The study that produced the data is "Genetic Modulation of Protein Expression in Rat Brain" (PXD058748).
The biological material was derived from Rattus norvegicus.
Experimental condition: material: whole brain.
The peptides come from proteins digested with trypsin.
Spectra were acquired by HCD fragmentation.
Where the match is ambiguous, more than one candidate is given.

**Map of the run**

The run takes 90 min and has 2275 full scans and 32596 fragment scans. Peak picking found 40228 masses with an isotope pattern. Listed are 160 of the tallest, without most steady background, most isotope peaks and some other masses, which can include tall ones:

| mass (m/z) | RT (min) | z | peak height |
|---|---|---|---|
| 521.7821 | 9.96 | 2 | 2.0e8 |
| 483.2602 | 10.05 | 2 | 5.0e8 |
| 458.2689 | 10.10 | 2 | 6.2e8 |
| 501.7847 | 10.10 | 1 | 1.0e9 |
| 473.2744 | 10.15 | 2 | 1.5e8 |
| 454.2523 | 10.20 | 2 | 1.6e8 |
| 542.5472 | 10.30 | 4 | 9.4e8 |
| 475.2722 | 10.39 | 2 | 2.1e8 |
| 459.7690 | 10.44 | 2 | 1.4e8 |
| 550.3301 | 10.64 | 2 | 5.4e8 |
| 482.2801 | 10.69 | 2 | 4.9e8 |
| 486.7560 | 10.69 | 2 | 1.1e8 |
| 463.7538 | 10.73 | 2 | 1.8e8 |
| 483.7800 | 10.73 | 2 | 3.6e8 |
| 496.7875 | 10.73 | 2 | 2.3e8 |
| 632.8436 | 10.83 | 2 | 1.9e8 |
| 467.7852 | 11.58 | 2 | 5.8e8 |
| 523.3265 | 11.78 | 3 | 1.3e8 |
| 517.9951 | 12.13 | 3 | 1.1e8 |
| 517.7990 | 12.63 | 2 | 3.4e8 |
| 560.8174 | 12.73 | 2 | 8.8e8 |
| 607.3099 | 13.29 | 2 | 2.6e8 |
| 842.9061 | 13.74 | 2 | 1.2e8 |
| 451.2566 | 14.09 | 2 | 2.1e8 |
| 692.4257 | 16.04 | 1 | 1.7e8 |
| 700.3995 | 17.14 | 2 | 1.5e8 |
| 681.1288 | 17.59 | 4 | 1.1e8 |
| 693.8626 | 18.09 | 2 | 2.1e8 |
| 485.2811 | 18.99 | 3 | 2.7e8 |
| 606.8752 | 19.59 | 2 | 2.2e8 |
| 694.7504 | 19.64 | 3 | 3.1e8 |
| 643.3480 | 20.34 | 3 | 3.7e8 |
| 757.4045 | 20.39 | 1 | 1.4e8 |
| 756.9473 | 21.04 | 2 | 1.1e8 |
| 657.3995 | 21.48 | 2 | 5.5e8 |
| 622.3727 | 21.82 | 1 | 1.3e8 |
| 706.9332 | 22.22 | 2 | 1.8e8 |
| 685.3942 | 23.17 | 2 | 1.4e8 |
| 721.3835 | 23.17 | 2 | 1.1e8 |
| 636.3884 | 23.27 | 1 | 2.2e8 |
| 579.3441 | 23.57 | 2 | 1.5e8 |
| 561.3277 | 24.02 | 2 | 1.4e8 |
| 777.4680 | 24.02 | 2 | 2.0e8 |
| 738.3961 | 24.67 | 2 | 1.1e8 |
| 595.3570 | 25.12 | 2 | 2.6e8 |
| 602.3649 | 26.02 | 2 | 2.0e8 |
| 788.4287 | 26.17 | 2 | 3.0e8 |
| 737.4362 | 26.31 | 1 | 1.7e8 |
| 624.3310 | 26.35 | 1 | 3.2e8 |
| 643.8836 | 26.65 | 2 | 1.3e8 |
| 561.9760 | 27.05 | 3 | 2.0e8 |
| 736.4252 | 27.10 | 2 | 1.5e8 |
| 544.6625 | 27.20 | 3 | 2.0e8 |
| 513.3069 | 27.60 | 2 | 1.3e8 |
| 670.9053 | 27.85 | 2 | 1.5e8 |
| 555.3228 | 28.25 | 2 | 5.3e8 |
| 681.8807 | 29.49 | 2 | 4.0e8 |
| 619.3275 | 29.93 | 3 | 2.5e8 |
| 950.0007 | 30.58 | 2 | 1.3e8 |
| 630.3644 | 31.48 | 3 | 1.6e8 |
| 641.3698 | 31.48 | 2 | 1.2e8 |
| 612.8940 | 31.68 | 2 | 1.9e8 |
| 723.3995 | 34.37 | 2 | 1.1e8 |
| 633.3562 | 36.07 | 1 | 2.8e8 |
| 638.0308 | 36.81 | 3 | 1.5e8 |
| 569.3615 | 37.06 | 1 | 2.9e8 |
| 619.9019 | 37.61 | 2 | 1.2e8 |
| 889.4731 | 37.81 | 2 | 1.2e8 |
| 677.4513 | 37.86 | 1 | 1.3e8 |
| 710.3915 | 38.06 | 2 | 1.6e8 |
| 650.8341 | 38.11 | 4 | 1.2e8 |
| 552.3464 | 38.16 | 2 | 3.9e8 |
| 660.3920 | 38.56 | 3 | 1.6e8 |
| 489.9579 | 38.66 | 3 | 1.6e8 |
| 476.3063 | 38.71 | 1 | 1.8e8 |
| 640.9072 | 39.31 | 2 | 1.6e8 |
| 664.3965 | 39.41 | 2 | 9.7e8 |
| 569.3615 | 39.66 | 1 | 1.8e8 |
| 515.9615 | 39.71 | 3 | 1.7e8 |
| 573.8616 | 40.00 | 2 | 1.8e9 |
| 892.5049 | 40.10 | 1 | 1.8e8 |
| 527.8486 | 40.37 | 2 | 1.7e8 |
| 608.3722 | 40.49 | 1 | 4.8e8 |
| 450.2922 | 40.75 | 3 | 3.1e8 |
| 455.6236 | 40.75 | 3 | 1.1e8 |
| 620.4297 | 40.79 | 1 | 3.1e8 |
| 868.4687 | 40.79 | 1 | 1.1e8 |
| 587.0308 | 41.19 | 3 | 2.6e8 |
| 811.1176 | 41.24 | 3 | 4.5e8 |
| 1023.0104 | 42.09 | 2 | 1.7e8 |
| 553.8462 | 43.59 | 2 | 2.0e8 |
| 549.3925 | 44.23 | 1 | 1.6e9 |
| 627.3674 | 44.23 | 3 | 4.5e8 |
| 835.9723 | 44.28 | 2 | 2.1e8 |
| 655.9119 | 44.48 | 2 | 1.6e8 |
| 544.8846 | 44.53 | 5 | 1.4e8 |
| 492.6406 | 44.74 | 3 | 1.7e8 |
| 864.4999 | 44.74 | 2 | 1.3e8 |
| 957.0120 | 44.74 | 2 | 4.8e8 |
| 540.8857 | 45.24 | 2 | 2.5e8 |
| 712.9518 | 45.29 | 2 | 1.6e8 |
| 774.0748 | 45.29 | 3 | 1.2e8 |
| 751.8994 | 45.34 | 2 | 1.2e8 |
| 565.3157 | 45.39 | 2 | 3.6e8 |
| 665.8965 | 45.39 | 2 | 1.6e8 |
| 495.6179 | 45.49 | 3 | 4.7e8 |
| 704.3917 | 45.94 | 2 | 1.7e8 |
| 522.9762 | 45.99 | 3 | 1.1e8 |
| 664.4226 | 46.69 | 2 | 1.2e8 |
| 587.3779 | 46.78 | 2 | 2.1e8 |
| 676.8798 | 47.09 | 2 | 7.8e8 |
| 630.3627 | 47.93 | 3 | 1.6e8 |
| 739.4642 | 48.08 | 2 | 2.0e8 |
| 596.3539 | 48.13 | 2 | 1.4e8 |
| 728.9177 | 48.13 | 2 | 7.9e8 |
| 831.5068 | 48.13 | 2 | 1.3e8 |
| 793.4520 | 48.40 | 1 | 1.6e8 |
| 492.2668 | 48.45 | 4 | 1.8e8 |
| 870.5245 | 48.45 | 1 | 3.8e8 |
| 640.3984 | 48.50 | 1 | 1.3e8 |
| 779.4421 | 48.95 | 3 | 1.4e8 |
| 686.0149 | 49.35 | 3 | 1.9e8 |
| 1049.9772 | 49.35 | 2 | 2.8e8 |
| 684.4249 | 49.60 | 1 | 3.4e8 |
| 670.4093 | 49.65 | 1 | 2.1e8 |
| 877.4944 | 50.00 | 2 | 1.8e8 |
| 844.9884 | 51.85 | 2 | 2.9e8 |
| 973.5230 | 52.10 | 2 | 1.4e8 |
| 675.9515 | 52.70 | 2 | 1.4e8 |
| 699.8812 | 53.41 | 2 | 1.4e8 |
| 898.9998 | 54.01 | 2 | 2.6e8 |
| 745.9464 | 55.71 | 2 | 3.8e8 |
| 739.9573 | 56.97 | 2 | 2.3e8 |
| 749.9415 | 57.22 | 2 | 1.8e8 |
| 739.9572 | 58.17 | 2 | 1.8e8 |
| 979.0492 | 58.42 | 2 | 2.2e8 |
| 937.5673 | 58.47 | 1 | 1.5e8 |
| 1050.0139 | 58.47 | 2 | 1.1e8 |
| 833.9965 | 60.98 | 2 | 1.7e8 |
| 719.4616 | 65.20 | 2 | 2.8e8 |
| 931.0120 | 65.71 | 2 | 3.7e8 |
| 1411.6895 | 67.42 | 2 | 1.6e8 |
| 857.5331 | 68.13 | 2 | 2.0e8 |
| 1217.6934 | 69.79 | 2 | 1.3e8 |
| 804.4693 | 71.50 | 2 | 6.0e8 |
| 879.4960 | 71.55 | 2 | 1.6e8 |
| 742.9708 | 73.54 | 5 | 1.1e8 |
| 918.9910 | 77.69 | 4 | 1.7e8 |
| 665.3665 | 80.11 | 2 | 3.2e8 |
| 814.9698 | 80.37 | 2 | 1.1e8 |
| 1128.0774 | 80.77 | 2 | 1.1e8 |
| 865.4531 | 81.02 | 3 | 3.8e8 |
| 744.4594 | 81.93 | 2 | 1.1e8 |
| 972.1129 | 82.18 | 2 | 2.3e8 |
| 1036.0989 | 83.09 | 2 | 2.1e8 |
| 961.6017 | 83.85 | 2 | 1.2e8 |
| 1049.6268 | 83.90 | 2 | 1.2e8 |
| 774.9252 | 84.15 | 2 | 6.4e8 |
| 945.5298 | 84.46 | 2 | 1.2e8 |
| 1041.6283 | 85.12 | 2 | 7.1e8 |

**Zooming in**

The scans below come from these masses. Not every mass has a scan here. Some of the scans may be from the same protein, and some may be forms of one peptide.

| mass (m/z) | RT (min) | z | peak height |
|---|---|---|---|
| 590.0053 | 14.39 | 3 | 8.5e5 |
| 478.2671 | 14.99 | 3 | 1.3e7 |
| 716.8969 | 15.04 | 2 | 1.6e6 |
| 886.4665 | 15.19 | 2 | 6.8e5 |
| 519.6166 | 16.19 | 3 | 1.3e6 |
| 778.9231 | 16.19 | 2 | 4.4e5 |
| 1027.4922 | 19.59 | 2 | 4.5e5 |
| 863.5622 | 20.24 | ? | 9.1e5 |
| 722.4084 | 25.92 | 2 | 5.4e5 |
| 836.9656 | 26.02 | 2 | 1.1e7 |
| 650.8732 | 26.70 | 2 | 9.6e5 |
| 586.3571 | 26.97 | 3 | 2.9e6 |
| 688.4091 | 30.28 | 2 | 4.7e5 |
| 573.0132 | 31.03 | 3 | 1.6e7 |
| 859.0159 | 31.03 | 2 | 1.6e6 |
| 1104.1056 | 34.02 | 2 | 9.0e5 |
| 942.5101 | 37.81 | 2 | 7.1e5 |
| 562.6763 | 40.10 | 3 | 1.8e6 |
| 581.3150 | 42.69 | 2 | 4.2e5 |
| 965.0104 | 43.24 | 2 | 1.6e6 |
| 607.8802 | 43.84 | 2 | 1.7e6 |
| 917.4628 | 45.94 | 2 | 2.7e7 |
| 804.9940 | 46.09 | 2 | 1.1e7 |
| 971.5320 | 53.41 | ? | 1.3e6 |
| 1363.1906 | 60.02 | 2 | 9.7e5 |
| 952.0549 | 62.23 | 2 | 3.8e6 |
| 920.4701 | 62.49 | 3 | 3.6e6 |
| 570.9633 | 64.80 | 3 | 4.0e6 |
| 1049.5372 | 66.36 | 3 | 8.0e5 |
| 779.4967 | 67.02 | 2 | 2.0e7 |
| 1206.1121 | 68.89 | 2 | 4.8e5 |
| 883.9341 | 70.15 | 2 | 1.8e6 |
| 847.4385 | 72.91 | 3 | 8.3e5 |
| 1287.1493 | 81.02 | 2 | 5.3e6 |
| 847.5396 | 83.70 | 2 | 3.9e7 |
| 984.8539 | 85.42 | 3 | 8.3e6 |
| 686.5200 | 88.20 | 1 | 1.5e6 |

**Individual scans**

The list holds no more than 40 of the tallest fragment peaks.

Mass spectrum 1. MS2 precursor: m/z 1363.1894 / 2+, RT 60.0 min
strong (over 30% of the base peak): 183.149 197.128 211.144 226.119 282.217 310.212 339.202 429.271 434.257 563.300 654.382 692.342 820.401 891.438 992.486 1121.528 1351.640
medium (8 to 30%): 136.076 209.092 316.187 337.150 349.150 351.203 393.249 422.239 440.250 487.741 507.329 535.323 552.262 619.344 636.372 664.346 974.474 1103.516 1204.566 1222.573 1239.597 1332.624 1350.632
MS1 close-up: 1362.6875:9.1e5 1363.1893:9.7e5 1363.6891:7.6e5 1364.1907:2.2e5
Peak identities: 434.257 b1 +(tmtpro)-E | 563.300 b2 +E | 692.342 b3 +E | 820.401 b4 +Q | 891.438 b5 +A | 992.486 b6 +T | 1121.528 b7 +E | 1222.573 b8 +T | 1350.632 b9 +Q | 974.474 b6-H2O | 1103.516 b7-H2O | 1204.566 b8-H2O | 1332.624 b9-H2O | 664.346 a3 | 183.149 internal PI-CO | 211.144 internal PI | 226.119 internal QP | 310.212 internal PIV | 339.202 internal QPI | 440.250 internal TQPI | 136.076 Y immonium | 1351.640 b9 isotope
Interpretation: (tmtpro)-EEEQATETQPIVYAPISASSASI
Confidence: fairly confident, 90%
From: Clathrin heavy chain (Cltc, A0ABK0LMT5)

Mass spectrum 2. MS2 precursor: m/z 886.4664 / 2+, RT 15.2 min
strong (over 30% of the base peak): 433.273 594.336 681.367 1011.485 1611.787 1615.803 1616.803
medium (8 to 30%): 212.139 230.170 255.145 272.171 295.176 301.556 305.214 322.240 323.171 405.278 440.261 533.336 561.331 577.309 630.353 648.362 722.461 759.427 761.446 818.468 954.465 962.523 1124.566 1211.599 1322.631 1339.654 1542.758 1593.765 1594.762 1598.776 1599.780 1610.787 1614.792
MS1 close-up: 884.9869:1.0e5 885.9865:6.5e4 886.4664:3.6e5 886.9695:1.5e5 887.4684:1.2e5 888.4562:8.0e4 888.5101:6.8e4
Peak identities: 272.171 y2 +PR | 440.261 y4 +PA | 594.336 y6 +PG | 681.367 y7 +S | 954.465 y10 +GSE | 1011.485 y11 +G | 1124.566 y12 +L | 1211.599 y13 +S | 1339.654 y14 +Q | 433.273 b1 +(tmtpro)-Q | 561.331 b2 +Q | 648.362 b3 +S | 761.446 b4 +L | 818.468 b5 +G | 962.523 b7 +GS | 255.145 y2-NH3 | 577.309 y6-NH3 | 1322.631 y14-NH3 | 630.353 b3-H2O | 405.278 a1 | 533.336 a2 | 323.171 internal PGPA | 305.214 tag ion
Interpretation: (tmtpro)-QQSLGGSESPGPAPR
Confidence: confident, 99%
From: FHF complex subunit HOOK-interacting protein 1B (Fhip1b, Q66H54)

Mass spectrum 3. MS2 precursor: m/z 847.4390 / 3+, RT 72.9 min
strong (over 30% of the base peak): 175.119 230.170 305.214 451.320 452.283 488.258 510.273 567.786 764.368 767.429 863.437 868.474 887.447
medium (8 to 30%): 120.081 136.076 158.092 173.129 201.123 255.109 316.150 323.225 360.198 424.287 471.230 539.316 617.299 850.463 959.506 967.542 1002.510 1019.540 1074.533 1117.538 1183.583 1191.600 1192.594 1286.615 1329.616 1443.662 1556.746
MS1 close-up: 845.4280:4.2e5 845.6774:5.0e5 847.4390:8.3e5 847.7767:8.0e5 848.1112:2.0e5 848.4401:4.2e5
Peak identities: 175.119 y1 +R | 360.198 y4 +GGA | 488.258 y5 +Q | 617.299 y6 +E | 764.368 y7 +F | 863.437 y8 +V | 1019.540 y9 +R | 510.273 y9++ | 567.786 y10++ +D | 887.447 y16++ | 452.283 b1 +(tmtpro)-F | 539.316 b2 +S | 767.429 b4 +LD | 868.474 b5 +T | 967.542 b6 +V | 158.092 y1-NH3 | 471.230 y5-NH3 | 1002.510 y9-NH3 | 1117.538 y10-NH3 | 1329.616 y12-NH3 | 1443.662 y13-NH3 | 1556.746 y14-NH3 | 850.463 b5-H2O | 424.287 a1 | 173.129 internal SL-CO | 201.123 internal SL | 316.150 internal SLD | 120.081 F immonium | 305.214 tag ion
Interpretation: (tmtpro)-FSLDTVINPDDRVFEQGGAR
Confidence: confident, 99%
From: Iron-sulfur cluster assembly 2 homolog, mitochondrial (Isca2, A6JDY3)

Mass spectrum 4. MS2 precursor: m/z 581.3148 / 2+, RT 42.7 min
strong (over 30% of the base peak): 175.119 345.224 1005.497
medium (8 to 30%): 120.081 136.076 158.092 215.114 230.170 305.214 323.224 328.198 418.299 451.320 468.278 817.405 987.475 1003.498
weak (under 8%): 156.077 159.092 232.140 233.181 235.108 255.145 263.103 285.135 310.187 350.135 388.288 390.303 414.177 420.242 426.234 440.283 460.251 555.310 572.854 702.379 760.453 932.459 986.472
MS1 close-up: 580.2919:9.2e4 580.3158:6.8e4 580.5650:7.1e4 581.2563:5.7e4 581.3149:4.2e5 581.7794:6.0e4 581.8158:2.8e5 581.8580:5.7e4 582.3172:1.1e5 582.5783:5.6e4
Peak identities: 175.119 y1 +R | 232.140 y2 +G | 345.224 y3 +L | 460.251 y4 +D | 468.278 b1 +(tmtpro)-Y | 555.310 b2 +S | 702.379 b3 +F | 817.405 b4 +D | 158.092 y1-NH3 | 215.114 y2-NH3 | 328.198 y3-NH3 | 440.283 a1 | 235.108 internal SF | 263.103 internal FD | 350.135 internal SFD | 120.081 F immonium | 136.076 Y immonium | 305.214 tag ion
Interpretation: (tmtpro)-YSFDLGR
Confidence: confident, 99%
From: Noelin-3 (Olfm3, P63057)

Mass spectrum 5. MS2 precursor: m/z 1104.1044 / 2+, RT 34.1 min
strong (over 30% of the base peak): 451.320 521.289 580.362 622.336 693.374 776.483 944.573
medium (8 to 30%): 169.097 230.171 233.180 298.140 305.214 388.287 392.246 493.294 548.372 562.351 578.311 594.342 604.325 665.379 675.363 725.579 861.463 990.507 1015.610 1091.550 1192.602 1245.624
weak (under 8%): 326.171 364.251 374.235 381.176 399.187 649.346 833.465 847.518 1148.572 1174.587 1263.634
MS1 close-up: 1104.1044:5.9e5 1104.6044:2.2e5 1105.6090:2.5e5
Peak identities: 451.320 y1 +K(tmtpro) | 580.362 y2 +E | 776.483 y4 +PV | 847.518 y5 +A | 944.573 y6 +P | 1015.610 y7 +A | 392.246 b1 +(tmtpro)-S | 521.289 b2 +E | 622.336 b3 +T | 693.374 b4 +A | 861.463 b6 +PA | 990.507 b7 +E | 1091.550 b8 +T | 1192.602 b9 +T | 1263.634 b10 +A | 562.351 y2-H2O | 604.325 b3-H2O | 675.363 b4-H2O | 1174.587 b9-H2O | 1245.624 b10-H2O | 364.251 a1 | 493.294 a2 | 594.342 a3 | 665.379 a4 | 833.465 a6 | 169.097 internal AP | 298.140 internal PAE | 326.171 internal PVE | 399.187 internal ETAP | 305.214 tag ion
Interpretation: (tmtpro)-SETAPAETTAPAPVEK(tmtpro)
Confidence: confident, 99%
From: Histone H1.5 (H1-5, D3ZBN0)

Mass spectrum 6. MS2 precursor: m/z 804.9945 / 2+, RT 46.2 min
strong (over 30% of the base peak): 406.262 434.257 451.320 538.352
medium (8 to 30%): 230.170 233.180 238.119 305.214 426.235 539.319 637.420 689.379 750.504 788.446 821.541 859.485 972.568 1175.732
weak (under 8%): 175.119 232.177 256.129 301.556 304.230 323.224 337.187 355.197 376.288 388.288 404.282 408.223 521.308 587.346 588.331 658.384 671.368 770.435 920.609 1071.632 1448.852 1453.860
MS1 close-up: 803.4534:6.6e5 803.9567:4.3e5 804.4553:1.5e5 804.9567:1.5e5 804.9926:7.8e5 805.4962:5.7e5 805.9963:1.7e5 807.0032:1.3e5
Peak identities: 451.320 y1 +K(tmtpro) | 538.352 y2 +S | 637.420 y3 +V | 750.504 y4 +L | 821.541 y5 +A | 920.609 y6 +V | 1175.732 y9 +PGT | 434.257 b1 +(tmtpro)-E | 588.331 b3 +PG | 689.379 b4 +T | 788.446 b5 +V | 859.485 b6 +A | 972.568 b7 +L | 1071.632 b8 +V | 671.368 b4-H2O | 770.435 b5-H2O | 406.262 a1 | 238.119 internal PGT-H2O | 256.129 internal PGT | 355.197 internal PGTV | 426.235 internal PGTVA | 539.319 internal PGTVAL | 305.214 tag ion
Interpretation: (tmtpro)-EPGTVALVSK(tmtpro)
Confidence: confident, 99%
From: GrpE protein homolog 1, mitochondrial (Grpel1, P97576)

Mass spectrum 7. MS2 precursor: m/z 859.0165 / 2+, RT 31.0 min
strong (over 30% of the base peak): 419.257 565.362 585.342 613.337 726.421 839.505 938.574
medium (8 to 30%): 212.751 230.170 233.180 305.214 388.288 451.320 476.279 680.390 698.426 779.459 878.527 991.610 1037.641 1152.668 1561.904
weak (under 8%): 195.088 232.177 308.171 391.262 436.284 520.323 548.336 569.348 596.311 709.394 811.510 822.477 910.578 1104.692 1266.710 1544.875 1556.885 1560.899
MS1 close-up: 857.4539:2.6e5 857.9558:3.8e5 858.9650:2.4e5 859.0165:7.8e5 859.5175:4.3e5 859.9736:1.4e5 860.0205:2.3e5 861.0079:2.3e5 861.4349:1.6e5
Peak identities: 451.320 y1 +K(tmtpro) | 565.362 y2 +N | 680.390 y3 +D | 779.459 y4 +V | 878.527 y5 +V | 991.610 y6 +I | 1104.692 y7 +I | 419.257 b1 +(tmtpro)-N | 476.279 b2 +G | 613.337 b3 +H | 726.421 b4 +I | 839.505 b5 +I | 938.574 b6 +V | 1037.641 b7 +V | 1152.668 b8 +D | 1266.710 b9 +N | 548.336 y2-NH3 | 596.311 b3-NH3 | 709.394 b4-NH3 | 822.477 b5-NH3 | 391.262 a1 | 585.342 a3 | 698.426 a4 | 811.510 a5 | 910.578 a6 | 195.088 internal GH | 308.171 internal GHI | 305.214 tag ion
Interpretation: (tmtpro)-NGHIIVVDNK(tmtpro)
Confidence: confident, 99%
From: Tripartite motif-containing protein 3 (Trim3, O70277) (or a close relative)

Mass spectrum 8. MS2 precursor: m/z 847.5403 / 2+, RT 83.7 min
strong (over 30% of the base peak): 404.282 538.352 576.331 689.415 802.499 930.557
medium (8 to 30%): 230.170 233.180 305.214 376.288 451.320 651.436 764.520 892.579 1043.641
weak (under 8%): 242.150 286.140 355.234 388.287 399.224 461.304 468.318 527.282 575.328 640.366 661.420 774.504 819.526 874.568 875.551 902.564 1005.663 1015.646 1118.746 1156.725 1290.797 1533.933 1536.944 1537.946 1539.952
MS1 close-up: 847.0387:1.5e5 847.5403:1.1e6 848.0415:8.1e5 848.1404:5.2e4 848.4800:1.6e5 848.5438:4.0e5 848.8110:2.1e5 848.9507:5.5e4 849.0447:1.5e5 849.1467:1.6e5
Peak identities: 451.320 y1 +K(tmtpro) | 538.352 y2 +S | 651.436 y3 +I | 764.520 y4 +I | 892.579 y5 +Q | 1005.663 y6 +I | 1118.746 y7 +I | 1290.797 y9 +GD | 404.282 b1 +(tmtpro)-V | 461.304 b2 +G | 576.331 b3 +D | 689.415 b4 +I | 802.499 b5 +I | 930.557 b6 +Q | 1043.641 b7 +I | 1156.725 b8 +I | 874.568 y5-H2O | 875.551 y5-NH3 | 376.288 a1 | 661.420 a4 | 774.504 a5 | 902.564 a6 | 1015.646 a7 | 242.150 internal IQ | 286.140 internal GDI | 355.234 internal IIQ | 399.224 internal GDII | 468.318 internal IIQI | 305.214 tag ion
Interpretation: (tmtpro)-VGDIIQIISK(tmtpro)
Confidence: confident, 99%
From: Peripheral plasma membrane protein CASK (Cask, Q62915)

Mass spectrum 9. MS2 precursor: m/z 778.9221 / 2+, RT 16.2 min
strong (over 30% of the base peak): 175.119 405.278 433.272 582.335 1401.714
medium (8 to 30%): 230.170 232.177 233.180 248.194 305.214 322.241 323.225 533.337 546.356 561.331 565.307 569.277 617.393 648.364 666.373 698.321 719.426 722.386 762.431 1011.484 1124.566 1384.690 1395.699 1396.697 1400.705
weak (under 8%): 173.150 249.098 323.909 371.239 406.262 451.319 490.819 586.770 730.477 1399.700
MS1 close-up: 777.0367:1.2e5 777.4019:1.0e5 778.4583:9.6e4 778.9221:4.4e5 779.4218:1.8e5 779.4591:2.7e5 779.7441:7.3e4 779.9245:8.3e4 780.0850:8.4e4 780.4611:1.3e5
Peak identities: 175.119 y1 +R | 569.277 y4 +QHE | 698.321 y5 +E | 1011.484 y8 +ALE | 1124.566 y9 +L | 433.272 b1 +(tmtpro)-Q | 546.356 b2 +L | 617.393 b3 +A | 730.477 b4 +L | 405.278 a1 | 305.214 tag ion
Interpretation: (tmtpro)-QLALEEQHER
Confidence: confident, 99%
From: HECT domain E3 ubiquitin protein ligase 4 (Hectd4, A0A8I5ZZM0)

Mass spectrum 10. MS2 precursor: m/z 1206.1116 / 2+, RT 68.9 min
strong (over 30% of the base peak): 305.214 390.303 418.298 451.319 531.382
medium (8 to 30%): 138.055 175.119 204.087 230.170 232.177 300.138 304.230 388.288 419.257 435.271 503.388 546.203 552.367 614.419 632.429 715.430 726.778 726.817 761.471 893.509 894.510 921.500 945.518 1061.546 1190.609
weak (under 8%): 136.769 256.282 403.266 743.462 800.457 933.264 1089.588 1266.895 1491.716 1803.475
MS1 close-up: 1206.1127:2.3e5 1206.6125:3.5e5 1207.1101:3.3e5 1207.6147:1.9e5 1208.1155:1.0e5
Peak identities: 451.319 y1 +K(tmtpro) | 552.367 y2 +T | 715.430 y3 +Y | 945.518 y5 +TE | 418.298 b1 +(tmtpro)-L | 531.382 b2 +L | 632.429 b3 +T | 761.471 b4 +E | 921.500 b5 +C(cam) | 1089.588 b7 +PA | 614.419 b3-H2O | 743.462 b4-H2O | 390.303 a1 | 503.388 a2 | 893.509 a5 | 300.138 internal PAM | 546.203 internal PAMMD | 305.214 tag ion | 894.510 a5 isotope
Interpretation: (tmtpro)-LLTEC(cam)PAMMDTEYTK(tmtpro)
Confidence: confident, 99%
From: Exportin-2 (Cse1l, A0ABK0L107)

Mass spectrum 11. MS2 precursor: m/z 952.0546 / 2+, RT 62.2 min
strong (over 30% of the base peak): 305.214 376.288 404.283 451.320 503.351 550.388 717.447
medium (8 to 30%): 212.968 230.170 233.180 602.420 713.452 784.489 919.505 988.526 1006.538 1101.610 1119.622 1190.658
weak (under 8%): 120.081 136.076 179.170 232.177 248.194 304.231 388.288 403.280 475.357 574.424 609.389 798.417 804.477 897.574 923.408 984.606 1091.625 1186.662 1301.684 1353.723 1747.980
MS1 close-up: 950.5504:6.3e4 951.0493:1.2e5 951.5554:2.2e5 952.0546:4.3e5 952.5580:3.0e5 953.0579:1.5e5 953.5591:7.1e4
Peak identities: 451.320 y1 +K(tmtpro) | 550.388 y2 +V | 713.452 y3 +Y | 784.489 y4 +A | 897.574 y5 +L | 984.606 y6 +S | 1186.662 y8 +SD | 1301.684 y9 +D | 404.283 b1 +(tmtpro)-V | 503.351 b2 +V | 602.420 b3 +V | 717.447 b4 +D | 804.477 b5 +S | 919.505 b6 +D | 1006.538 b7 +S | 1119.622 b8 +L | 1190.658 b9 +A | 1353.723 b10 +Y | 988.526 b7-H2O | 1101.610 b8-H2O | 376.288 a1 | 475.357 a2 | 574.424 a3 | 1091.625 a8 | 136.076 Y immonium | 305.214 tag ion
Interpretation: (tmtpro)-VVVDSDSLAYVK(tmtpro)
Confidence: confident, 99%
From: Iron-sulfur cluster assembly 2 homolog, mitochondrial (Isca2, A6JDY3)

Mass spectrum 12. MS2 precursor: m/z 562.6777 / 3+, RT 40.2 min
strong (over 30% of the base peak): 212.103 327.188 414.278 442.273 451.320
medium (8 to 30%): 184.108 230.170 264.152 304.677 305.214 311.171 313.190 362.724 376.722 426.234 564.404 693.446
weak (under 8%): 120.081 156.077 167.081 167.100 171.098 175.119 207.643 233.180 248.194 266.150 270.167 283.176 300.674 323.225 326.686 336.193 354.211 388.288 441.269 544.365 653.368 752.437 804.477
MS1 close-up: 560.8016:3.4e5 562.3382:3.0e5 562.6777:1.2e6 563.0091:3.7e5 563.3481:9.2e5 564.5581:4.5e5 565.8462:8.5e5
Peak identities: 451.320 y1 +K(tmtpro) | 564.404 y2 +L | 693.446 y3 +E | 442.273 b1 +(tmtpro)-H | 270.167 b2++ +P | 653.368 b3 +N | 327.188 b3++ | 752.437 b4 +V | 376.722 b4++ | 804.477 y4-NH3 | 414.278 a1 | 184.108 internal PN-CO | 212.103 internal PN | 311.171 internal PNV | 305.214 tag ion
Interpretation: (tmtpro)-HPNVIQELK(tmtpro)
Confidence: confident, 99%
From: Metal transporter (Cnnm1, A0A8I6G7K3)

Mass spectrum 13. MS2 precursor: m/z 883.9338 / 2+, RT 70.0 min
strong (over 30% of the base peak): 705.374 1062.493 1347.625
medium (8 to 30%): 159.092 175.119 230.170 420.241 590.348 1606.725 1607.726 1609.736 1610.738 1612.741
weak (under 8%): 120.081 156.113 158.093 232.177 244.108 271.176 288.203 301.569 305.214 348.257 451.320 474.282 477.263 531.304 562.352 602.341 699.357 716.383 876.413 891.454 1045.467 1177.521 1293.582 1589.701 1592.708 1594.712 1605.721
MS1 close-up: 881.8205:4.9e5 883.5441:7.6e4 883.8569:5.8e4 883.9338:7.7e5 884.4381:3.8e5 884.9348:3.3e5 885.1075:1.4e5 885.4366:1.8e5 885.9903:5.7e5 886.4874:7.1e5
Peak identities: 175.119 y1 +R | 288.203 y2 +L | 474.282 y3 +W | 531.304 y4 +G | 602.341 y5 +A | 716.383 y6 +N | 876.413 y7 +C(cam) | 1062.493 y8 +W | 1177.521 y9 +D | 1347.625 y11 +GL | 420.241 b1 +(tmtpro)-D | 477.263 b2 +G | 590.348 b3 +L | 705.374 b4 +D | 891.454 b5 +W | 1293.582 b9 | 158.093 y1-NH3 | 271.176 y2-NH3 | 699.357 y6-NH3 | 1045.467 y8-NH3 | 562.352 a3 | 244.108 internal GW | 159.092 W immonium | 305.214 tag ion
Interpretation: (tmtpro)-DGLDWC(cam)NAGWLR
Confidence: confident, 99%
From: Hyaluronan and proteoglycan link protein 4 (Hapln4, A0ABK0LGA2)

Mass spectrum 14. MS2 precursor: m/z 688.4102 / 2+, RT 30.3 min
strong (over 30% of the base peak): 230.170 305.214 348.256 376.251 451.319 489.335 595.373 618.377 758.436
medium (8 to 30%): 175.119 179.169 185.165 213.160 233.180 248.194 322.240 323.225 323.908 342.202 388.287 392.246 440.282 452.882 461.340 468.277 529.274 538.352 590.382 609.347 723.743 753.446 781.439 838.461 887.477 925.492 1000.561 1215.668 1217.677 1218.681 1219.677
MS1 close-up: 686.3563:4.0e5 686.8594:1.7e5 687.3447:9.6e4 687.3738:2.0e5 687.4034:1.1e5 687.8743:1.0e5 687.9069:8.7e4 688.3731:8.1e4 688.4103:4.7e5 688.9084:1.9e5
Peak identities: 451.319 y1 +K(tmtpro) | 538.352 y2 +S | 595.373 y3 +G | 758.436 y4 +Y | 887.477 y5 +E | 1000.561 y6 +L | 376.251 b1 +(tmtpro)-A | 489.335 b2 +L | 618.377 b3 +E | 781.439 b4 +Y | 838.461 b5 +G | 925.492 b6 +S | 348.256 a1 | 461.340 a2 | 590.382 a3 | 753.446 a4 | 305.214 tag ion
Interpretation: (tmtpro)-ALEYGSK(tmtpro)
Confidence: confident, 99%
From: Zinc finger protein 483 (Zfp483, A6KDV6)

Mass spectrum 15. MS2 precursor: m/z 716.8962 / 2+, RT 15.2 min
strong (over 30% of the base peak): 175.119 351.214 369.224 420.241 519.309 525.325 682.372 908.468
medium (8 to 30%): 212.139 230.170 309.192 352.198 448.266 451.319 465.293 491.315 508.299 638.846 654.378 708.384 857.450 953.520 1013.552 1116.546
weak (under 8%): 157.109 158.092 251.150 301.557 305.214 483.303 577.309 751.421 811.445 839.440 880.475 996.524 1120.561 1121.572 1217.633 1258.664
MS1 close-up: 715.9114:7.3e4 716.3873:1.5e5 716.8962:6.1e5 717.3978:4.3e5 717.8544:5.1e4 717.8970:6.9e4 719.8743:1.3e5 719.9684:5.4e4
Peak identities: 175.119 y1 +R | 525.325 y4 +PPR | 751.421 y6 +PE | 1013.552 y8 +VY | 420.241 b1 +(tmtpro)-D | 519.309 b2 +V | 682.372 b3 +Y | 908.468 b5 +PE | 1258.664 b8 +PPR | 157.109 y1-H2O | 158.092 y1-NH3 | 508.299 y4-NH3 | 996.524 y8-NH3 | 491.315 a2 | 880.475 a5 | 708.384 parent-NH3++ | 351.214 internal PPR | 577.309 internal PEPPR | 305.214 tag ion
Interpretation: (tmtpro)-DVYPEPPRR
Confidence: confident, 99%
From: NADH dehydrogenase [ubiquinone] 1 beta subcomplex subunit 10 (Ndufb10, A6HCX0)

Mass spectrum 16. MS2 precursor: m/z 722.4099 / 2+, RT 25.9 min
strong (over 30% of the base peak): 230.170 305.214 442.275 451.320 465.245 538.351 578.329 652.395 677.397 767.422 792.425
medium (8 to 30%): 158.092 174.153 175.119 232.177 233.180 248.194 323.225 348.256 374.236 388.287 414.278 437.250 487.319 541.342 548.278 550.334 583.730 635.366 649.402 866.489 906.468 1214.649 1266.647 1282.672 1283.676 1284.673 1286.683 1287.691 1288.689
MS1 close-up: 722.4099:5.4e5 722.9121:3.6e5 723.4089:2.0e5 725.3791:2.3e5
Peak identities: 451.320 y1 +K(tmtpro) | 538.351 y2 +S | 652.395 y3 +N | 767.422 y4 +D | 866.489 y5 +V | 465.245 b1 +(tmtpro)-C(cam) | 578.329 b2 +L | 677.397 b3 +V | 792.425 b4 +D | 906.468 b5 +N | 635.366 y3-NH3 | 437.250 a1 | 550.334 a2 | 649.402 a3 | 305.214 tag ion
Interpretation: (tmtpro)-C(cam)LVDNSK(tmtpro)
Confidence: confident, 99%
From: Polypeptide N-acetylgalactosaminyltransferase (Galnt17, A0A9K3Y768)

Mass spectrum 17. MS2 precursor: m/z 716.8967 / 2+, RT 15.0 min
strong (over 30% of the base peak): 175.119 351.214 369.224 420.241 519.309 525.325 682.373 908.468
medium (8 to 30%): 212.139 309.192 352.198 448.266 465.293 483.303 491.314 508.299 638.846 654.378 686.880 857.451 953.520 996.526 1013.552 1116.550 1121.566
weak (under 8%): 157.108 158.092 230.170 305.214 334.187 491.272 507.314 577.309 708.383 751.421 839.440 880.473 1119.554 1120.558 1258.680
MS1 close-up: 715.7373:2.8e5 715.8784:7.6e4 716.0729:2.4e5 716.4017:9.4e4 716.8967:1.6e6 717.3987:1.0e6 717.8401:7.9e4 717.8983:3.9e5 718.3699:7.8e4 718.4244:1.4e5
The same precursor as scan 15 and at about the same time. Recurring here: that scan's b2, b3, b5, b8, y1, y4, y6 and y8.
Peak identities: 175.119 y1 +R | 525.325 y4 +PPR | 751.421 y6 +PE | 1013.552 y8 +VY | 420.241 b1 +(tmtpro)-D | 519.309 b2 +V | 682.373 b3 +Y | 908.468 b5 +PE | 1258.680 b8 +PPR | 157.108 y1-H2O | 158.092 y1-NH3 | 507.314 y4-H2O | 508.299 y4-NH3 | 996.526 y8-NH3 | 491.314 a2 | 880.473 a5 | 708.383 parent-NH3++ | 351.214 internal PPR | 577.309 internal PEPPR | 305.214 tag ion
Interpretation: (tmtpro)-DVYPEPPRR
Confidence: confident, 99%
From: NADH dehydrogenase [ubiquinone] 1 beta subcomplex subunit 10 (Ndufb10, A6HCX0)

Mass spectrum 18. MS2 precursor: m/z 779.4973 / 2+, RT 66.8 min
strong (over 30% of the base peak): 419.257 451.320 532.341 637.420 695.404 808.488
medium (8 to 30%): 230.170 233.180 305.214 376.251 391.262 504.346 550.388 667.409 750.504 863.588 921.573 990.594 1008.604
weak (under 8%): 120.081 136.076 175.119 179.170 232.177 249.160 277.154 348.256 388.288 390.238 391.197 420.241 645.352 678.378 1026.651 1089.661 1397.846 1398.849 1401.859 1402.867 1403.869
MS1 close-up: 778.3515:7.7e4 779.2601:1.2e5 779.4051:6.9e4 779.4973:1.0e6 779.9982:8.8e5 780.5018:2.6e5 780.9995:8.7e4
Peak identities: 451.320 y1 +K(tmtpro) | 550.388 y2 +V | 637.420 y3 +S | 750.504 y4 +I | 863.588 y5 +I | 1026.651 y6 +Y | 419.257 b1 +(tmtpro)-N | 532.341 b2 +L | 695.404 b3 +Y | 808.488 b4 +I | 921.573 b5 +I | 1008.604 b6 +S | 678.378 b3-NH3 | 990.594 b6-H2O | 1089.661 b7-H2O | 391.262 a1 | 504.346 a2 | 667.409 a3 | 249.160 internal LY-CO | 277.154 internal LY | 390.238 internal LYI | 136.076 Y immonium | 305.214 tag ion
Interpretation: (tmtpro)-NLYIISVK(tmtpro)
Confidence: confident, 99%
From: Large ribosomal subunit protein uL14 (Rpl23, P62832)

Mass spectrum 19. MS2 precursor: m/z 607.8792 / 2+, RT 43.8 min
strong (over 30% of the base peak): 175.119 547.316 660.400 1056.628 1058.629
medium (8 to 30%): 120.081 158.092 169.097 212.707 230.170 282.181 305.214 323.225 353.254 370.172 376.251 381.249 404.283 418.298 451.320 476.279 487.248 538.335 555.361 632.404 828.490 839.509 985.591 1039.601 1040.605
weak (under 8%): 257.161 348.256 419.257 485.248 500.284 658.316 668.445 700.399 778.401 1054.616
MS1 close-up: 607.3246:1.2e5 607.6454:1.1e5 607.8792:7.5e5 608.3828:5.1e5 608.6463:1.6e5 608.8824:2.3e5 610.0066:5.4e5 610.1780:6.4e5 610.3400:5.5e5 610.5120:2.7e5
Peak identities: 175.119 y1 +R | 555.361 y5 | 668.445 y6 +I | 839.509 y8 +GN | 376.251 b1 +(tmtpro)-A | 547.316 b3 +GN | 660.400 b4 +I | 828.490 b6 +PA | 158.092 y1-NH3 | 257.161 y2-NH3 | 538.335 y5-NH3 | 348.256 a1 | 632.404 a4 | 282.181 internal IPA | 381.249 internal PALV | 305.214 tag ion
Interpretation: (tmtpro)-AGNIPALVR
Confidence: confident, 99%
From: Exportin-2 (Cse1l, A0ABK0L107)

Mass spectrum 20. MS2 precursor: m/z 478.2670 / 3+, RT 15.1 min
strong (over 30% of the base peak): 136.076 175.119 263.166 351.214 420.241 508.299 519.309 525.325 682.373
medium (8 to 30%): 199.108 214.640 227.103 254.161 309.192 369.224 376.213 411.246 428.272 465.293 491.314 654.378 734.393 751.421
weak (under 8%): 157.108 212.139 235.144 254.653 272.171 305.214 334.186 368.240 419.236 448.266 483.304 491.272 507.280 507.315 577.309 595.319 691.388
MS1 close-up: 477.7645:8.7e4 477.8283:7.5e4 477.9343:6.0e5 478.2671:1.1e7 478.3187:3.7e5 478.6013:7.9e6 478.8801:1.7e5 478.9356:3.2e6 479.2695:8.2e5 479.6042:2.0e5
The same neutral mass as scan 17, at another charge and at about the same time. Shared peaks include scan 17's b1, b2, b3, y1, y4 and y6.
Peak identities: 175.119 y1 +R | 428.272 y3 +PR | 214.640 y3++ | 525.325 y4 +P | 263.166 y4++ | 751.421 y6 +PE | 376.213 y6++ | 507.280 y8++ +VY | 420.241 b1 +(tmtpro)-D | 519.309 b2 +V | 682.373 b3 +Y | 157.108 y1-H2O | 411.246 y3-NH3 | 507.315 y4-H2O | 508.299 y4-NH3 | 254.653 y4-NH3++ | 734.393 y6-NH3 | 491.314 a2 | 199.108 internal PE-CO | 227.103 internal PE | 254.161 internal PR | 351.214 internal PPR | 577.309 internal PEPPR | 136.076 Y immonium | 305.214 tag ion
Interpretation: (tmtpro)-DVYPEPPRR
Confidence: confident, 99%
From: NADH dehydrogenase [ubiquinone] 1 beta subcomplex subunit 10 (Ndufb10, A6HCX0)

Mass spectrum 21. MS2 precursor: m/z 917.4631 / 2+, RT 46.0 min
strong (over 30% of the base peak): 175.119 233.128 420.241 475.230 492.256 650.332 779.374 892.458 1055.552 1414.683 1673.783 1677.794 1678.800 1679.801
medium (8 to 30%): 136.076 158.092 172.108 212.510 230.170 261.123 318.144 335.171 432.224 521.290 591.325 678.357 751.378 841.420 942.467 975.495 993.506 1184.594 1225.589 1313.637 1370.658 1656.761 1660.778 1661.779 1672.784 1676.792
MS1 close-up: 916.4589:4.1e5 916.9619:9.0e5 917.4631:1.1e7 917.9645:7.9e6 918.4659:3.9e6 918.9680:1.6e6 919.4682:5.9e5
Peak identities: 175.119 y1 +R | 492.256 y4 +PYG | 591.325 y5 +V | 678.357 y6 +S | 841.420 y7 +Y | 942.467 y8 +T | 1055.552 y9 +L | 1184.594 y10 +E | 1313.637 y11 +E | 1414.683 y12 +T | 420.241 b1 +(tmtpro)-D | 521.290 b2 +T | 650.332 b3 +E | 779.374 b4 +E | 892.458 b5 +L | 993.506 b6 +T | 158.092 y1-NH3 | 475.230 y4-NH3 | 975.495 b6-H2O | 1225.589 b8-H2O | 751.378 a4 | 233.128 internal PY-CO | 261.123 internal PY | 318.144 internal PYG | 136.076 Y immonium
Interpretation: (tmtpro)-DTEELTYSVPYGR
Confidence: confident, 99%
From: Murinoglobulin-1 (Mug1, Q03626) (or a close relative)

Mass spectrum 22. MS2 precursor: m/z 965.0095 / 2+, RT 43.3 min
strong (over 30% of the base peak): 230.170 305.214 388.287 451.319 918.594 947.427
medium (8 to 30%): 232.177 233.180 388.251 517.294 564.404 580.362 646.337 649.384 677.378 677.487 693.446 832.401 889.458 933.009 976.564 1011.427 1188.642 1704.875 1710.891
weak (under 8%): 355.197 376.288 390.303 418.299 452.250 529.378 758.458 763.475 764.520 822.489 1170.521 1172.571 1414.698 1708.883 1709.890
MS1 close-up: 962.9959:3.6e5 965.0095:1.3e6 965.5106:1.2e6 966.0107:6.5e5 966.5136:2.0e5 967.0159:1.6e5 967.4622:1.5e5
Peak identities: 451.319 y1 +K(tmtpro) | 564.404 y2 +I | 677.487 y3 +L | 764.520 y4 +S | 918.594 y6 +PG | 452.250 b1 +(tmtpro)-M(ox) | 1011.427 b6 | 517.294 b2-CH4SO | 646.337 b3-CH4SO | 832.401 b5-CH4SO | 947.427 b6-CH4SO | 1414.698 b11-CH4SO | 933.009 parent-CH4SO++ | 355.197 internal PGSL | 305.214 tag ion
Interpretation: (tmtpro)-M(ox)EEGEDPGSLIK(tmtpro)
Confidence: confident, 99%
From: Transmembrane protein 205 (Tmem205, A6JNV8)

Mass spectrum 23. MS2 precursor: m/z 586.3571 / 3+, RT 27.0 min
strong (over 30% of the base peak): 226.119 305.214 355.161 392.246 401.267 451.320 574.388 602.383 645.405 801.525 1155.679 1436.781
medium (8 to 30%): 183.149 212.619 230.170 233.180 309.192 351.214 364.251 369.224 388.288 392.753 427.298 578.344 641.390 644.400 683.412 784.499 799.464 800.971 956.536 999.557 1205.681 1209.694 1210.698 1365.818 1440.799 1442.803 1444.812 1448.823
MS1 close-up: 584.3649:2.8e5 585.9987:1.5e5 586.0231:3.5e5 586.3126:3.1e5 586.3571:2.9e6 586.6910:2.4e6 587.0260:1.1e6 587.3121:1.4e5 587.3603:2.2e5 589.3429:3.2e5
Peak identities: 451.320 y1 +K(tmtpro) | 801.525 y4 +PPR | 401.267 y4++ | 1155.679 y7 +PQE | 578.344 y7++ | 1365.818 y9 +PL | 683.412 y9++ | 392.246 b1 +(tmtpro)-S | 602.383 b3 +PL | 956.536 b6 +PQE | 784.499 y4-NH3 | 392.753 y4-NH3++ | 364.251 a1 | 574.388 a3 | 226.119 internal PQ | 351.214 internal PPR | 355.161 internal PQE | 305.214 tag ion
Interpretation: (tmtpro)-SPLPQEPPRK(tmtpro)
Confidence: fairly confident, 90%
From: Alpha-1-inhibitor 3 (A1i3, P14046)

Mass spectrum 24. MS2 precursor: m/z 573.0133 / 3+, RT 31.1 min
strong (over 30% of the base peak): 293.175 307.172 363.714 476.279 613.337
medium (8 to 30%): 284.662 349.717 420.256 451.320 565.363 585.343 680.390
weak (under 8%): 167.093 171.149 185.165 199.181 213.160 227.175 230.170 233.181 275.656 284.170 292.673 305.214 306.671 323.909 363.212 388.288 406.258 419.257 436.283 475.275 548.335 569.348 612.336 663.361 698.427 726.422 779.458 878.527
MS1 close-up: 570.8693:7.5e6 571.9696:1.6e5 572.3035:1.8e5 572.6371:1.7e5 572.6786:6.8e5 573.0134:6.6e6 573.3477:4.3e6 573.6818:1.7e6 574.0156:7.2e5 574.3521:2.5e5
Same neutral mass as scan 7, in a different charge state and at about the same time. Shared peaks include scan 7's b2, b3, b4, y1, y2, y3, y4 and y5.
Peak identities: 451.320 y1 +K(tmtpro) | 565.363 y2 +N | 680.390 y3 +D | 779.458 y4 +V | 878.527 y5 +V | 419.257 b1 +(tmtpro)-N | 476.279 b2 +G | 613.337 b3 +H | 307.172 b3++ | 726.422 b4 +I | 363.714 b4++ | 420.256 b5++ +I | 548.335 y2-NH3 | 663.361 y3-NH3 | 585.343 a3 | 698.427 a4 | 185.165 internal IV-CO | 199.181 internal II-CO | 213.160 internal IV | 227.175 internal II | 305.214 tag ion
Interpretation: (tmtpro)-NGHIIVVDNK(tmtpro)
Confidence: confident, 99%
From: Tripartite motif-containing protein 3 (Trim3, O70277) (or a close relative)

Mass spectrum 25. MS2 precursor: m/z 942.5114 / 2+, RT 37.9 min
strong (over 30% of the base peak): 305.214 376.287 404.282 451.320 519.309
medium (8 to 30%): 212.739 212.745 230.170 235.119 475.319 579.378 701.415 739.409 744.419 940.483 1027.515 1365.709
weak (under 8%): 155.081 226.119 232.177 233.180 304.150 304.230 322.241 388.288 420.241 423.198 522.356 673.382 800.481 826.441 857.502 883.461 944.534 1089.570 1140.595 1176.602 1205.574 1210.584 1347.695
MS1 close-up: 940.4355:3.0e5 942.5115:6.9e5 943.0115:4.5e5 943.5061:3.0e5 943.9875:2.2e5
Peak identities: 451.320 y1 +K(tmtpro) | 522.356 y2 +A | 579.378 y3 +G | 739.409 y4 +C(cam) | 826.441 y5 +S | 883.461 y6 +G | 940.483 y7 +G | 1027.515 y8 +S | 1140.595 y9 +L | 1365.709 y12 +PGA | 404.282 b1 +(tmtpro)-V | 519.309 b2 +D | 673.382 b4 +PG | 744.419 b5 +A | 857.502 b6 +L | 944.534 b7 +S | 1347.695 y12-H2O | 376.287 a1 | 155.081 internal PG | 226.119 internal PGA | 305.214 tag ion
Interpretation: (tmtpro)-VDPGALSGGSC(cam)GAK(tmtpro)
Confidence: confident, 99%
From: Signal-induced proliferation-associated 1 like 3 (Sipa1l3, F1LYG2)

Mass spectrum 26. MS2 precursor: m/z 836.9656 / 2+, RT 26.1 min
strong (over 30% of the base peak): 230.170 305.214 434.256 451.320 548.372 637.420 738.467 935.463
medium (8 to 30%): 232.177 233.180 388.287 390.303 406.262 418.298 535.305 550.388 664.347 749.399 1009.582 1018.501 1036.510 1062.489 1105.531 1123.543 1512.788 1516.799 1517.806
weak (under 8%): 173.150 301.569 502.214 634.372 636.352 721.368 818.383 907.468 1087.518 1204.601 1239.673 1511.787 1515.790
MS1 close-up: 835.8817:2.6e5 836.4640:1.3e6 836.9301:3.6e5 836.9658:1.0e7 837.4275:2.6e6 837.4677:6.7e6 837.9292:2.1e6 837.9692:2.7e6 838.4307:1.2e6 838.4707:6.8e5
Peak identities: 451.320 y1 +K(tmtpro) | 550.388 y2 +V | 637.420 y3 +S | 738.467 y4 +T | 1009.582 y7 +GDV | 1239.673 y9 +TE | 434.256 b1 +(tmtpro)-E | 535.305 b2 +T | 664.347 b3 +E | 721.368 b4 +G | 935.463 b6 +DV | 1036.510 b7 +T | 1123.543 b8 +S | 818.383 b5-H2O | 1018.501 b7-H2O | 1105.531 b8-H2O | 1204.601 b9-H2O | 406.262 a1 | 636.352 a3 | 907.468 a6 | 305.214 tag ion
Interpretation: (tmtpro)-ETEGDVTSVK(tmtpro)
Confidence: confident, 99%
From: T-complex protein 1 subunit theta (Cct8, D4ACB8)

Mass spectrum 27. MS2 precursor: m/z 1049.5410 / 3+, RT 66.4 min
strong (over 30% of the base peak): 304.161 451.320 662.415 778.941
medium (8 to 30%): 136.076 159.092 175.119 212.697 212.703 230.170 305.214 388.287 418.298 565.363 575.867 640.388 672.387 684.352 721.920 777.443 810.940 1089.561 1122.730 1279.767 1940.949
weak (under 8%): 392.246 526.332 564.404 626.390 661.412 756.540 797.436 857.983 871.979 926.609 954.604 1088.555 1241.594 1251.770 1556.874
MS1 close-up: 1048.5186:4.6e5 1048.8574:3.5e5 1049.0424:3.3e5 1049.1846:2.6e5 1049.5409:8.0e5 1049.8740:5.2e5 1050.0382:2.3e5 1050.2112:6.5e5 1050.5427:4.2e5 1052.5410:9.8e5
Peak identities: 451.320 y1 +K(tmtpro) | 565.363 y2 +N | 662.415 y3 +P | 777.443 y4 +D | 1241.594 y8 | 418.298 b1 +(tmtpro)-L | 672.387 b9++ | 810.940 b11++ +YN | 954.604 b6-CH4SO | 1279.767 b9-CH4SO | 1556.874 b11-CH4SO | 136.076 Y immonium | 159.092 W immonium | 305.214 tag ion
Interpretation: (tmtpro)-LRPISM(ox)PVEYNWVGDYEDPNK(tmtpro)
Confidence: fairly confident, 90%
From: Connector enhancer of kinase suppressor of ras 2 (Cnksr2, Q9Z1T4)

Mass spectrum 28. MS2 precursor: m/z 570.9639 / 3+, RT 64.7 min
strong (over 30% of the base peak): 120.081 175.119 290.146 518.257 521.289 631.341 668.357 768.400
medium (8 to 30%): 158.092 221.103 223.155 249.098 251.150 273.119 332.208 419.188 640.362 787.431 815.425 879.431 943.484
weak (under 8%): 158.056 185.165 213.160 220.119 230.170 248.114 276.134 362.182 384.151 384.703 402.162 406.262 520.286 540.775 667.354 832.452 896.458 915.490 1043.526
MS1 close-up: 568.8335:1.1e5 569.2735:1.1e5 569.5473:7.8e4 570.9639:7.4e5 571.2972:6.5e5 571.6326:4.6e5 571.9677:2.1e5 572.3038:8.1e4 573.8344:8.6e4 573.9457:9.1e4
Peak identities: 175.119 y1 +R | 290.146 y2 +D | 419.188 y3 +E | 518.257 y4 +V | 631.341 y5 +L | 768.400 y6 +H | 384.703 y6++ | 896.458 y7 +Q | 1043.526 y8 +F | 406.262 b1 +(tmtpro)-T | 521.289 b2 +D | 668.357 b3 +F | 815.425 b4 +F | 943.484 b5 +Q | 540.775 b6++ +H | 158.092 y1-NH3 | 273.119 y2-NH3 | 402.162 y3-NH3 | 879.431 y7-NH3 | 640.362 a3 | 787.431 a4 | 915.490 a5 | 185.165 internal LV-CO | 213.160 internal LV | 223.155 internal HL-CO | 251.150 internal HL | 276.134 internal FQ | 120.081 F immonium
Interpretation: (tmtpro)-TDFFQHLVEDR
Confidence: confident, 99%
From: SEC24 homolog B, COPII coat complex component (Sec24b, A0ABK0LR69)

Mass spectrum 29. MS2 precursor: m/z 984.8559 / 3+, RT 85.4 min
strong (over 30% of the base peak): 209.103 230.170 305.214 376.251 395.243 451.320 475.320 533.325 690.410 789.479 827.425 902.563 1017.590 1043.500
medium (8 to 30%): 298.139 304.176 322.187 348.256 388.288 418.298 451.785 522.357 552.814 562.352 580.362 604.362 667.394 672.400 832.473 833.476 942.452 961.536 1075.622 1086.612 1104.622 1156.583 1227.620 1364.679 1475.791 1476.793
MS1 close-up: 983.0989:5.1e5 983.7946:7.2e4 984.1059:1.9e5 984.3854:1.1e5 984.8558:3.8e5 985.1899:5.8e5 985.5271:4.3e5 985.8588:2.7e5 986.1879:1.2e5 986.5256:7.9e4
Peak identities: 451.320 y1 +K(tmtpro) | 580.362 y2 +E | 667.394 y3 +S | 827.425 y4 +C(cam) | 942.452 y5 +D | 1043.500 y6 +T | 1156.583 y7 +L | 1227.620 y8 +A | 1364.679 y9 +H | 376.251 b1 +(tmtpro)-A | 475.320 b2 +V | 562.352 b3 +S | 690.410 b4 +Q | 789.479 b5 +V | 902.563 b6 +L | 1017.590 b7 +D | 1104.622 b8 +S | 1475.791 b11 +LEE | 672.400 b4-H2O | 1086.612 b8-H2O | 348.256 a1 | 209.103 internal HA | 322.187 internal IHA | 305.214 tag ion | 1476.793 b11 isotope
Interpretation: (tmtpro)-AVSQVLDSLEEIHALTDC(cam)SEK(tmtpro)
Confidence: confident, 99%
From: Peripheral plasma membrane protein CASK (Cask, Q62915)

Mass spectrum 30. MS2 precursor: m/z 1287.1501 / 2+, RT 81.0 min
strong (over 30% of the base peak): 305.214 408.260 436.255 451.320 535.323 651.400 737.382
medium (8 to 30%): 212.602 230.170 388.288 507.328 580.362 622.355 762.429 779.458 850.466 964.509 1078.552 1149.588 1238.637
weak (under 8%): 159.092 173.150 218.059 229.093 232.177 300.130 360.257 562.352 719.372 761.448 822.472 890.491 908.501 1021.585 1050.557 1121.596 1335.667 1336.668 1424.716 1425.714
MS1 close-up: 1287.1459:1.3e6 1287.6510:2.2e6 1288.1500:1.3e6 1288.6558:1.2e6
Peak identities: 451.320 y1 +K(tmtpro) | 580.362 y2 +E | 651.400 y3 +A | 779.458 y4 +Q | 908.501 y5 +E | 1021.585 y6 +L | 1238.637 y8 +GC(cam) | 1424.716 y9 +W | 436.255 b1 +(tmtpro)-M | 535.323 b2 +V | 622.355 b3 +S | 737.382 b4 +D | 850.466 b5 +I | 964.509 b6 +N | 1078.552 b7 +N | 1149.588 b8 +A | 1335.667 b9 +W | 562.352 y2-H2O | 761.448 y4-H2O | 762.429 y4-NH3 | 890.491 y5-H2O | 719.372 b4-H2O | 408.260 a1 | 507.328 a2 | 822.472 a5 | 1050.557 a7 | 1121.596 a8 | 218.059 internal GC(cam) | 229.093 internal NN | 300.130 internal NNA | 159.092 W immonium | 305.214 tag ion | 1336.668 b9 isotope | 1425.714 y9 isotope
Interpretation: (tmtpro)-MVSDINNAWGC(cam)LEQAEK(tmtpro)
Confidence: confident, 99%
From: Alpha-actinin-1 (Actn1, Q9Z1P2)

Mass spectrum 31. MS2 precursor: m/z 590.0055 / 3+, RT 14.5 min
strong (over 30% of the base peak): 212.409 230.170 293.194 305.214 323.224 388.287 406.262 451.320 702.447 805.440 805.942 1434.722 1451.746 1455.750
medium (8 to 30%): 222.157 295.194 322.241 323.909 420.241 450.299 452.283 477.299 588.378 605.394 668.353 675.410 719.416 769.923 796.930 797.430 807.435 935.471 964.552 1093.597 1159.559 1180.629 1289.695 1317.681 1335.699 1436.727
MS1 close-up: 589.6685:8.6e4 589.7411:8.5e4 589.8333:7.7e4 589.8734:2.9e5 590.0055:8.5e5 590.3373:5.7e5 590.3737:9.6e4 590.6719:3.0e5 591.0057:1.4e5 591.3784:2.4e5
Peak identities: 451.320 y1 +K(tmtpro) | 588.378 y2 +H | 675.410 y3 +S | 452.283 b1 +(tmtpro)-F | 964.552 b5 | 1093.597 b6 +E | 1180.629 b7 +S | 1317.681 b8 +H | 719.416 b3-NH3 | 1289.695 a8 | 305.214 tag ion
Interpretation: (tmtpro)-FRQVEESHK(tmtpro)
Confidence: confident, 99%
From: Noelin (Olfm1, Q62609)

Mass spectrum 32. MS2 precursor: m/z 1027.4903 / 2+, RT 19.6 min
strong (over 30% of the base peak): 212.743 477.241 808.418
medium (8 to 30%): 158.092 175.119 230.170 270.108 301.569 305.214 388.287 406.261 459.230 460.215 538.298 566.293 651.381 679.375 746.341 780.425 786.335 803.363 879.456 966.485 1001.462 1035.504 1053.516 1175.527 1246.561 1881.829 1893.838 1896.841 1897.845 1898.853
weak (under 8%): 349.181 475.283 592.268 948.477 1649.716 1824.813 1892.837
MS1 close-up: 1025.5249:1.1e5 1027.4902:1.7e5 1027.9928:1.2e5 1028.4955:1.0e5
Peak identities: 175.119 y1 +R | 349.181 y3 +SS | 477.241 y4 +Q | 592.268 y5 +D | 746.341 y7 +PG | 803.363 y8 +G | 1001.462 y10 +PT | 1175.527 y12 +SS | 1246.561 y13 +A | 406.261 b1 +(tmtpro)-T | 566.293 b2 +C(cam) | 679.375 b3 +L | 808.418 b4 +E | 879.456 b5 +A | 966.485 b6 +S | 1053.516 b7 +S | 158.092 y1-NH3 | 459.230 y4-H2O | 460.215 y4-NH3 | 786.335 y8-NH3 | 948.477 b6-H2O | 1035.504 b7-H2O | 538.298 a2 | 651.381 a3 | 780.425 a4 | 270.108 internal PGD | 305.214 tag ion
Interpretation: (tmtpro)-TC(cam)LEASSPTGPGDQSSR
Confidence: confident, 99%
From: APC membrane recruitment protein 2 (Amer2, A0A0G2JWK6)

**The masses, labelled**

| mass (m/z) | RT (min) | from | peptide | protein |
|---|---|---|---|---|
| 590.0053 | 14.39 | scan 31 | (tmtpro)-FRQVEESHK(tmtpro) | Olfm1 |
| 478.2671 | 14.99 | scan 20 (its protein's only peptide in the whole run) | (tmtpro)-DVYPEPPRR | Ndufb10 (rests on one peptide) |
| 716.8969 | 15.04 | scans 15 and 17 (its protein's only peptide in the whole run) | (tmtpro)-DVYPEPPRR | Ndufb10 (rests on one peptide) |
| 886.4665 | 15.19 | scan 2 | (tmtpro)-QQSLGGSESPGPAPR | Fhip1b |
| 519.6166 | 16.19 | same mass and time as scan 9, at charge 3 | (tmtpro)-QLALEEQHER | Hectd4 |
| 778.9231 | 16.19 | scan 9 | (tmtpro)-QLALEEQHER | Hectd4 |
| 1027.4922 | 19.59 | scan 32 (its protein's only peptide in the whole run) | (tmtpro)-TC(cam)LEASSPTGPGDQSSR | Amer2 (rests on one peptide) |
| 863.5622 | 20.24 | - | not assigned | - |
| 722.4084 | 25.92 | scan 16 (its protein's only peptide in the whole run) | (tmtpro)-C(cam)LVDNSK(tmtpro) | Galnt17 (rests on one peptide) |
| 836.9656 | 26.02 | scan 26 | (tmtpro)-ETEGDVTSVK(tmtpro) | Cct8 |
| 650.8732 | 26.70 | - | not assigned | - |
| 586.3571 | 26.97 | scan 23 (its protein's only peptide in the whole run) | (tmtpro)-SPLPQEPPRK(tmtpro) | A1i3 (rests on one peptide) |
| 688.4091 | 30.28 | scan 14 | (tmtpro)-ALEYGSK(tmtpro) | Zfp483 |
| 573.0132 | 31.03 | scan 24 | (tmtpro)-NGHIIVVDNK(tmtpro) | Trim3 (or a close relative) |
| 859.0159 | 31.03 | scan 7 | (tmtpro)-NGHIIVVDNK(tmtpro) | Trim3 (or a close relative) |
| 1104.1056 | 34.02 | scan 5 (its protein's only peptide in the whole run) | (tmtpro)-SETAPAETTAPAPVEK(tmtpro) | H1-5 (rests on one peptide) |
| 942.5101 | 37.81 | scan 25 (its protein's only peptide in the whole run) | (tmtpro)-VDPGALSGGSC(cam)GAK(tmtpro) | Sipa1l3 (rests on one peptide) |
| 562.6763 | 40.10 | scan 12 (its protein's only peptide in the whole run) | (tmtpro)-HPNVIQELK(tmtpro) | Cnnm1 (rests on one peptide) |
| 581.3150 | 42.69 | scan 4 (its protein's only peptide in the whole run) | (tmtpro)-YSFDLGR | Olfm3 (rests on one peptide) |
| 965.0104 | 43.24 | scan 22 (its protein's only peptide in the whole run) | (tmtpro)-M(ox)EEGEDPGSLIK(tmtpro) | Tmem205 (rests on one peptide) |
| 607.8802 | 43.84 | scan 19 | (tmtpro)-AGNIPALVR | Cse1l |
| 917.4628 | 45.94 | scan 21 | (tmtpro)-DTEELTYSVPYGR | Mug1 (or a close relative) |
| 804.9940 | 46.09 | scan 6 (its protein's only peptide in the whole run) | (tmtpro)-EPGTVALVSK(tmtpro) | Grpel1 (rests on one peptide) |
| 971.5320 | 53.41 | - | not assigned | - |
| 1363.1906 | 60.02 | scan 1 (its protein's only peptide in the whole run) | (tmtpro)-EEEQATETQPIVYAPISASSASI | Cltc (rests on one peptide) |
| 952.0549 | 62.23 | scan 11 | (tmtpro)-VVVDSDSLAYVK(tmtpro) | Isca2 |
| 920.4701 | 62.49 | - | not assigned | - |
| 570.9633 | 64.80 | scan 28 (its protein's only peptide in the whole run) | (tmtpro)-TDFFQHLVEDR | Sec24b (rests on one peptide) |
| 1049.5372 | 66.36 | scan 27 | (tmtpro)-LRPISM(ox)PVEYNWVGDYEDPNK(tmtpro) | Cnksr2 |
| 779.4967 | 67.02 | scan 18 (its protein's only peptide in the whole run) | (tmtpro)-NLYIISVK(tmtpro) | Rpl23 (rests on one peptide) |
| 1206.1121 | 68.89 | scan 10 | (tmtpro)-LLTEC(cam)PAMMDTEYTK(tmtpro) | Cse1l |
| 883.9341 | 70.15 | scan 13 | (tmtpro)-DGLDWC(cam)NAGWLR | Hapln4 |
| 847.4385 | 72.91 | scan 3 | (tmtpro)-FSLDTVINPDDRVFEQGGAR | Isca2 |
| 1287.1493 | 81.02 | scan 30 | (tmtpro)-MVSDINNAWGC(cam)LEQAEK(tmtpro) | Actn1 |
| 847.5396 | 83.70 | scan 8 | (tmtpro)-VGDIIQIISK(tmtpro) | Cask |
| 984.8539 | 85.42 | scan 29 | (tmtpro)-AVSQVLDSLEEIHALTDC(cam)SEK(tmtpro) | Cask |
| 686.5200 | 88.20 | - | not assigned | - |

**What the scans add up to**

- Scans 3 and 11: 2 peptides of Iron-sulfur cluster assembly 2 homolog, mitochondrial (Isca2, A6JDY3). These scans cover residues 86-117 of its 154 residues.
- Scans 8 and 29: 2 peptides of Peripheral plasma membrane protein CASK (Cask, Q62915). These scans cover residues 346-366 and 630-639 of its 909 residues.
- Scans 10 and 19: 2 peptides of Exportin-2 (Cse1l, A0ABK0L107). These scans cover residues 698-706 and 849-863 of its 978 residues.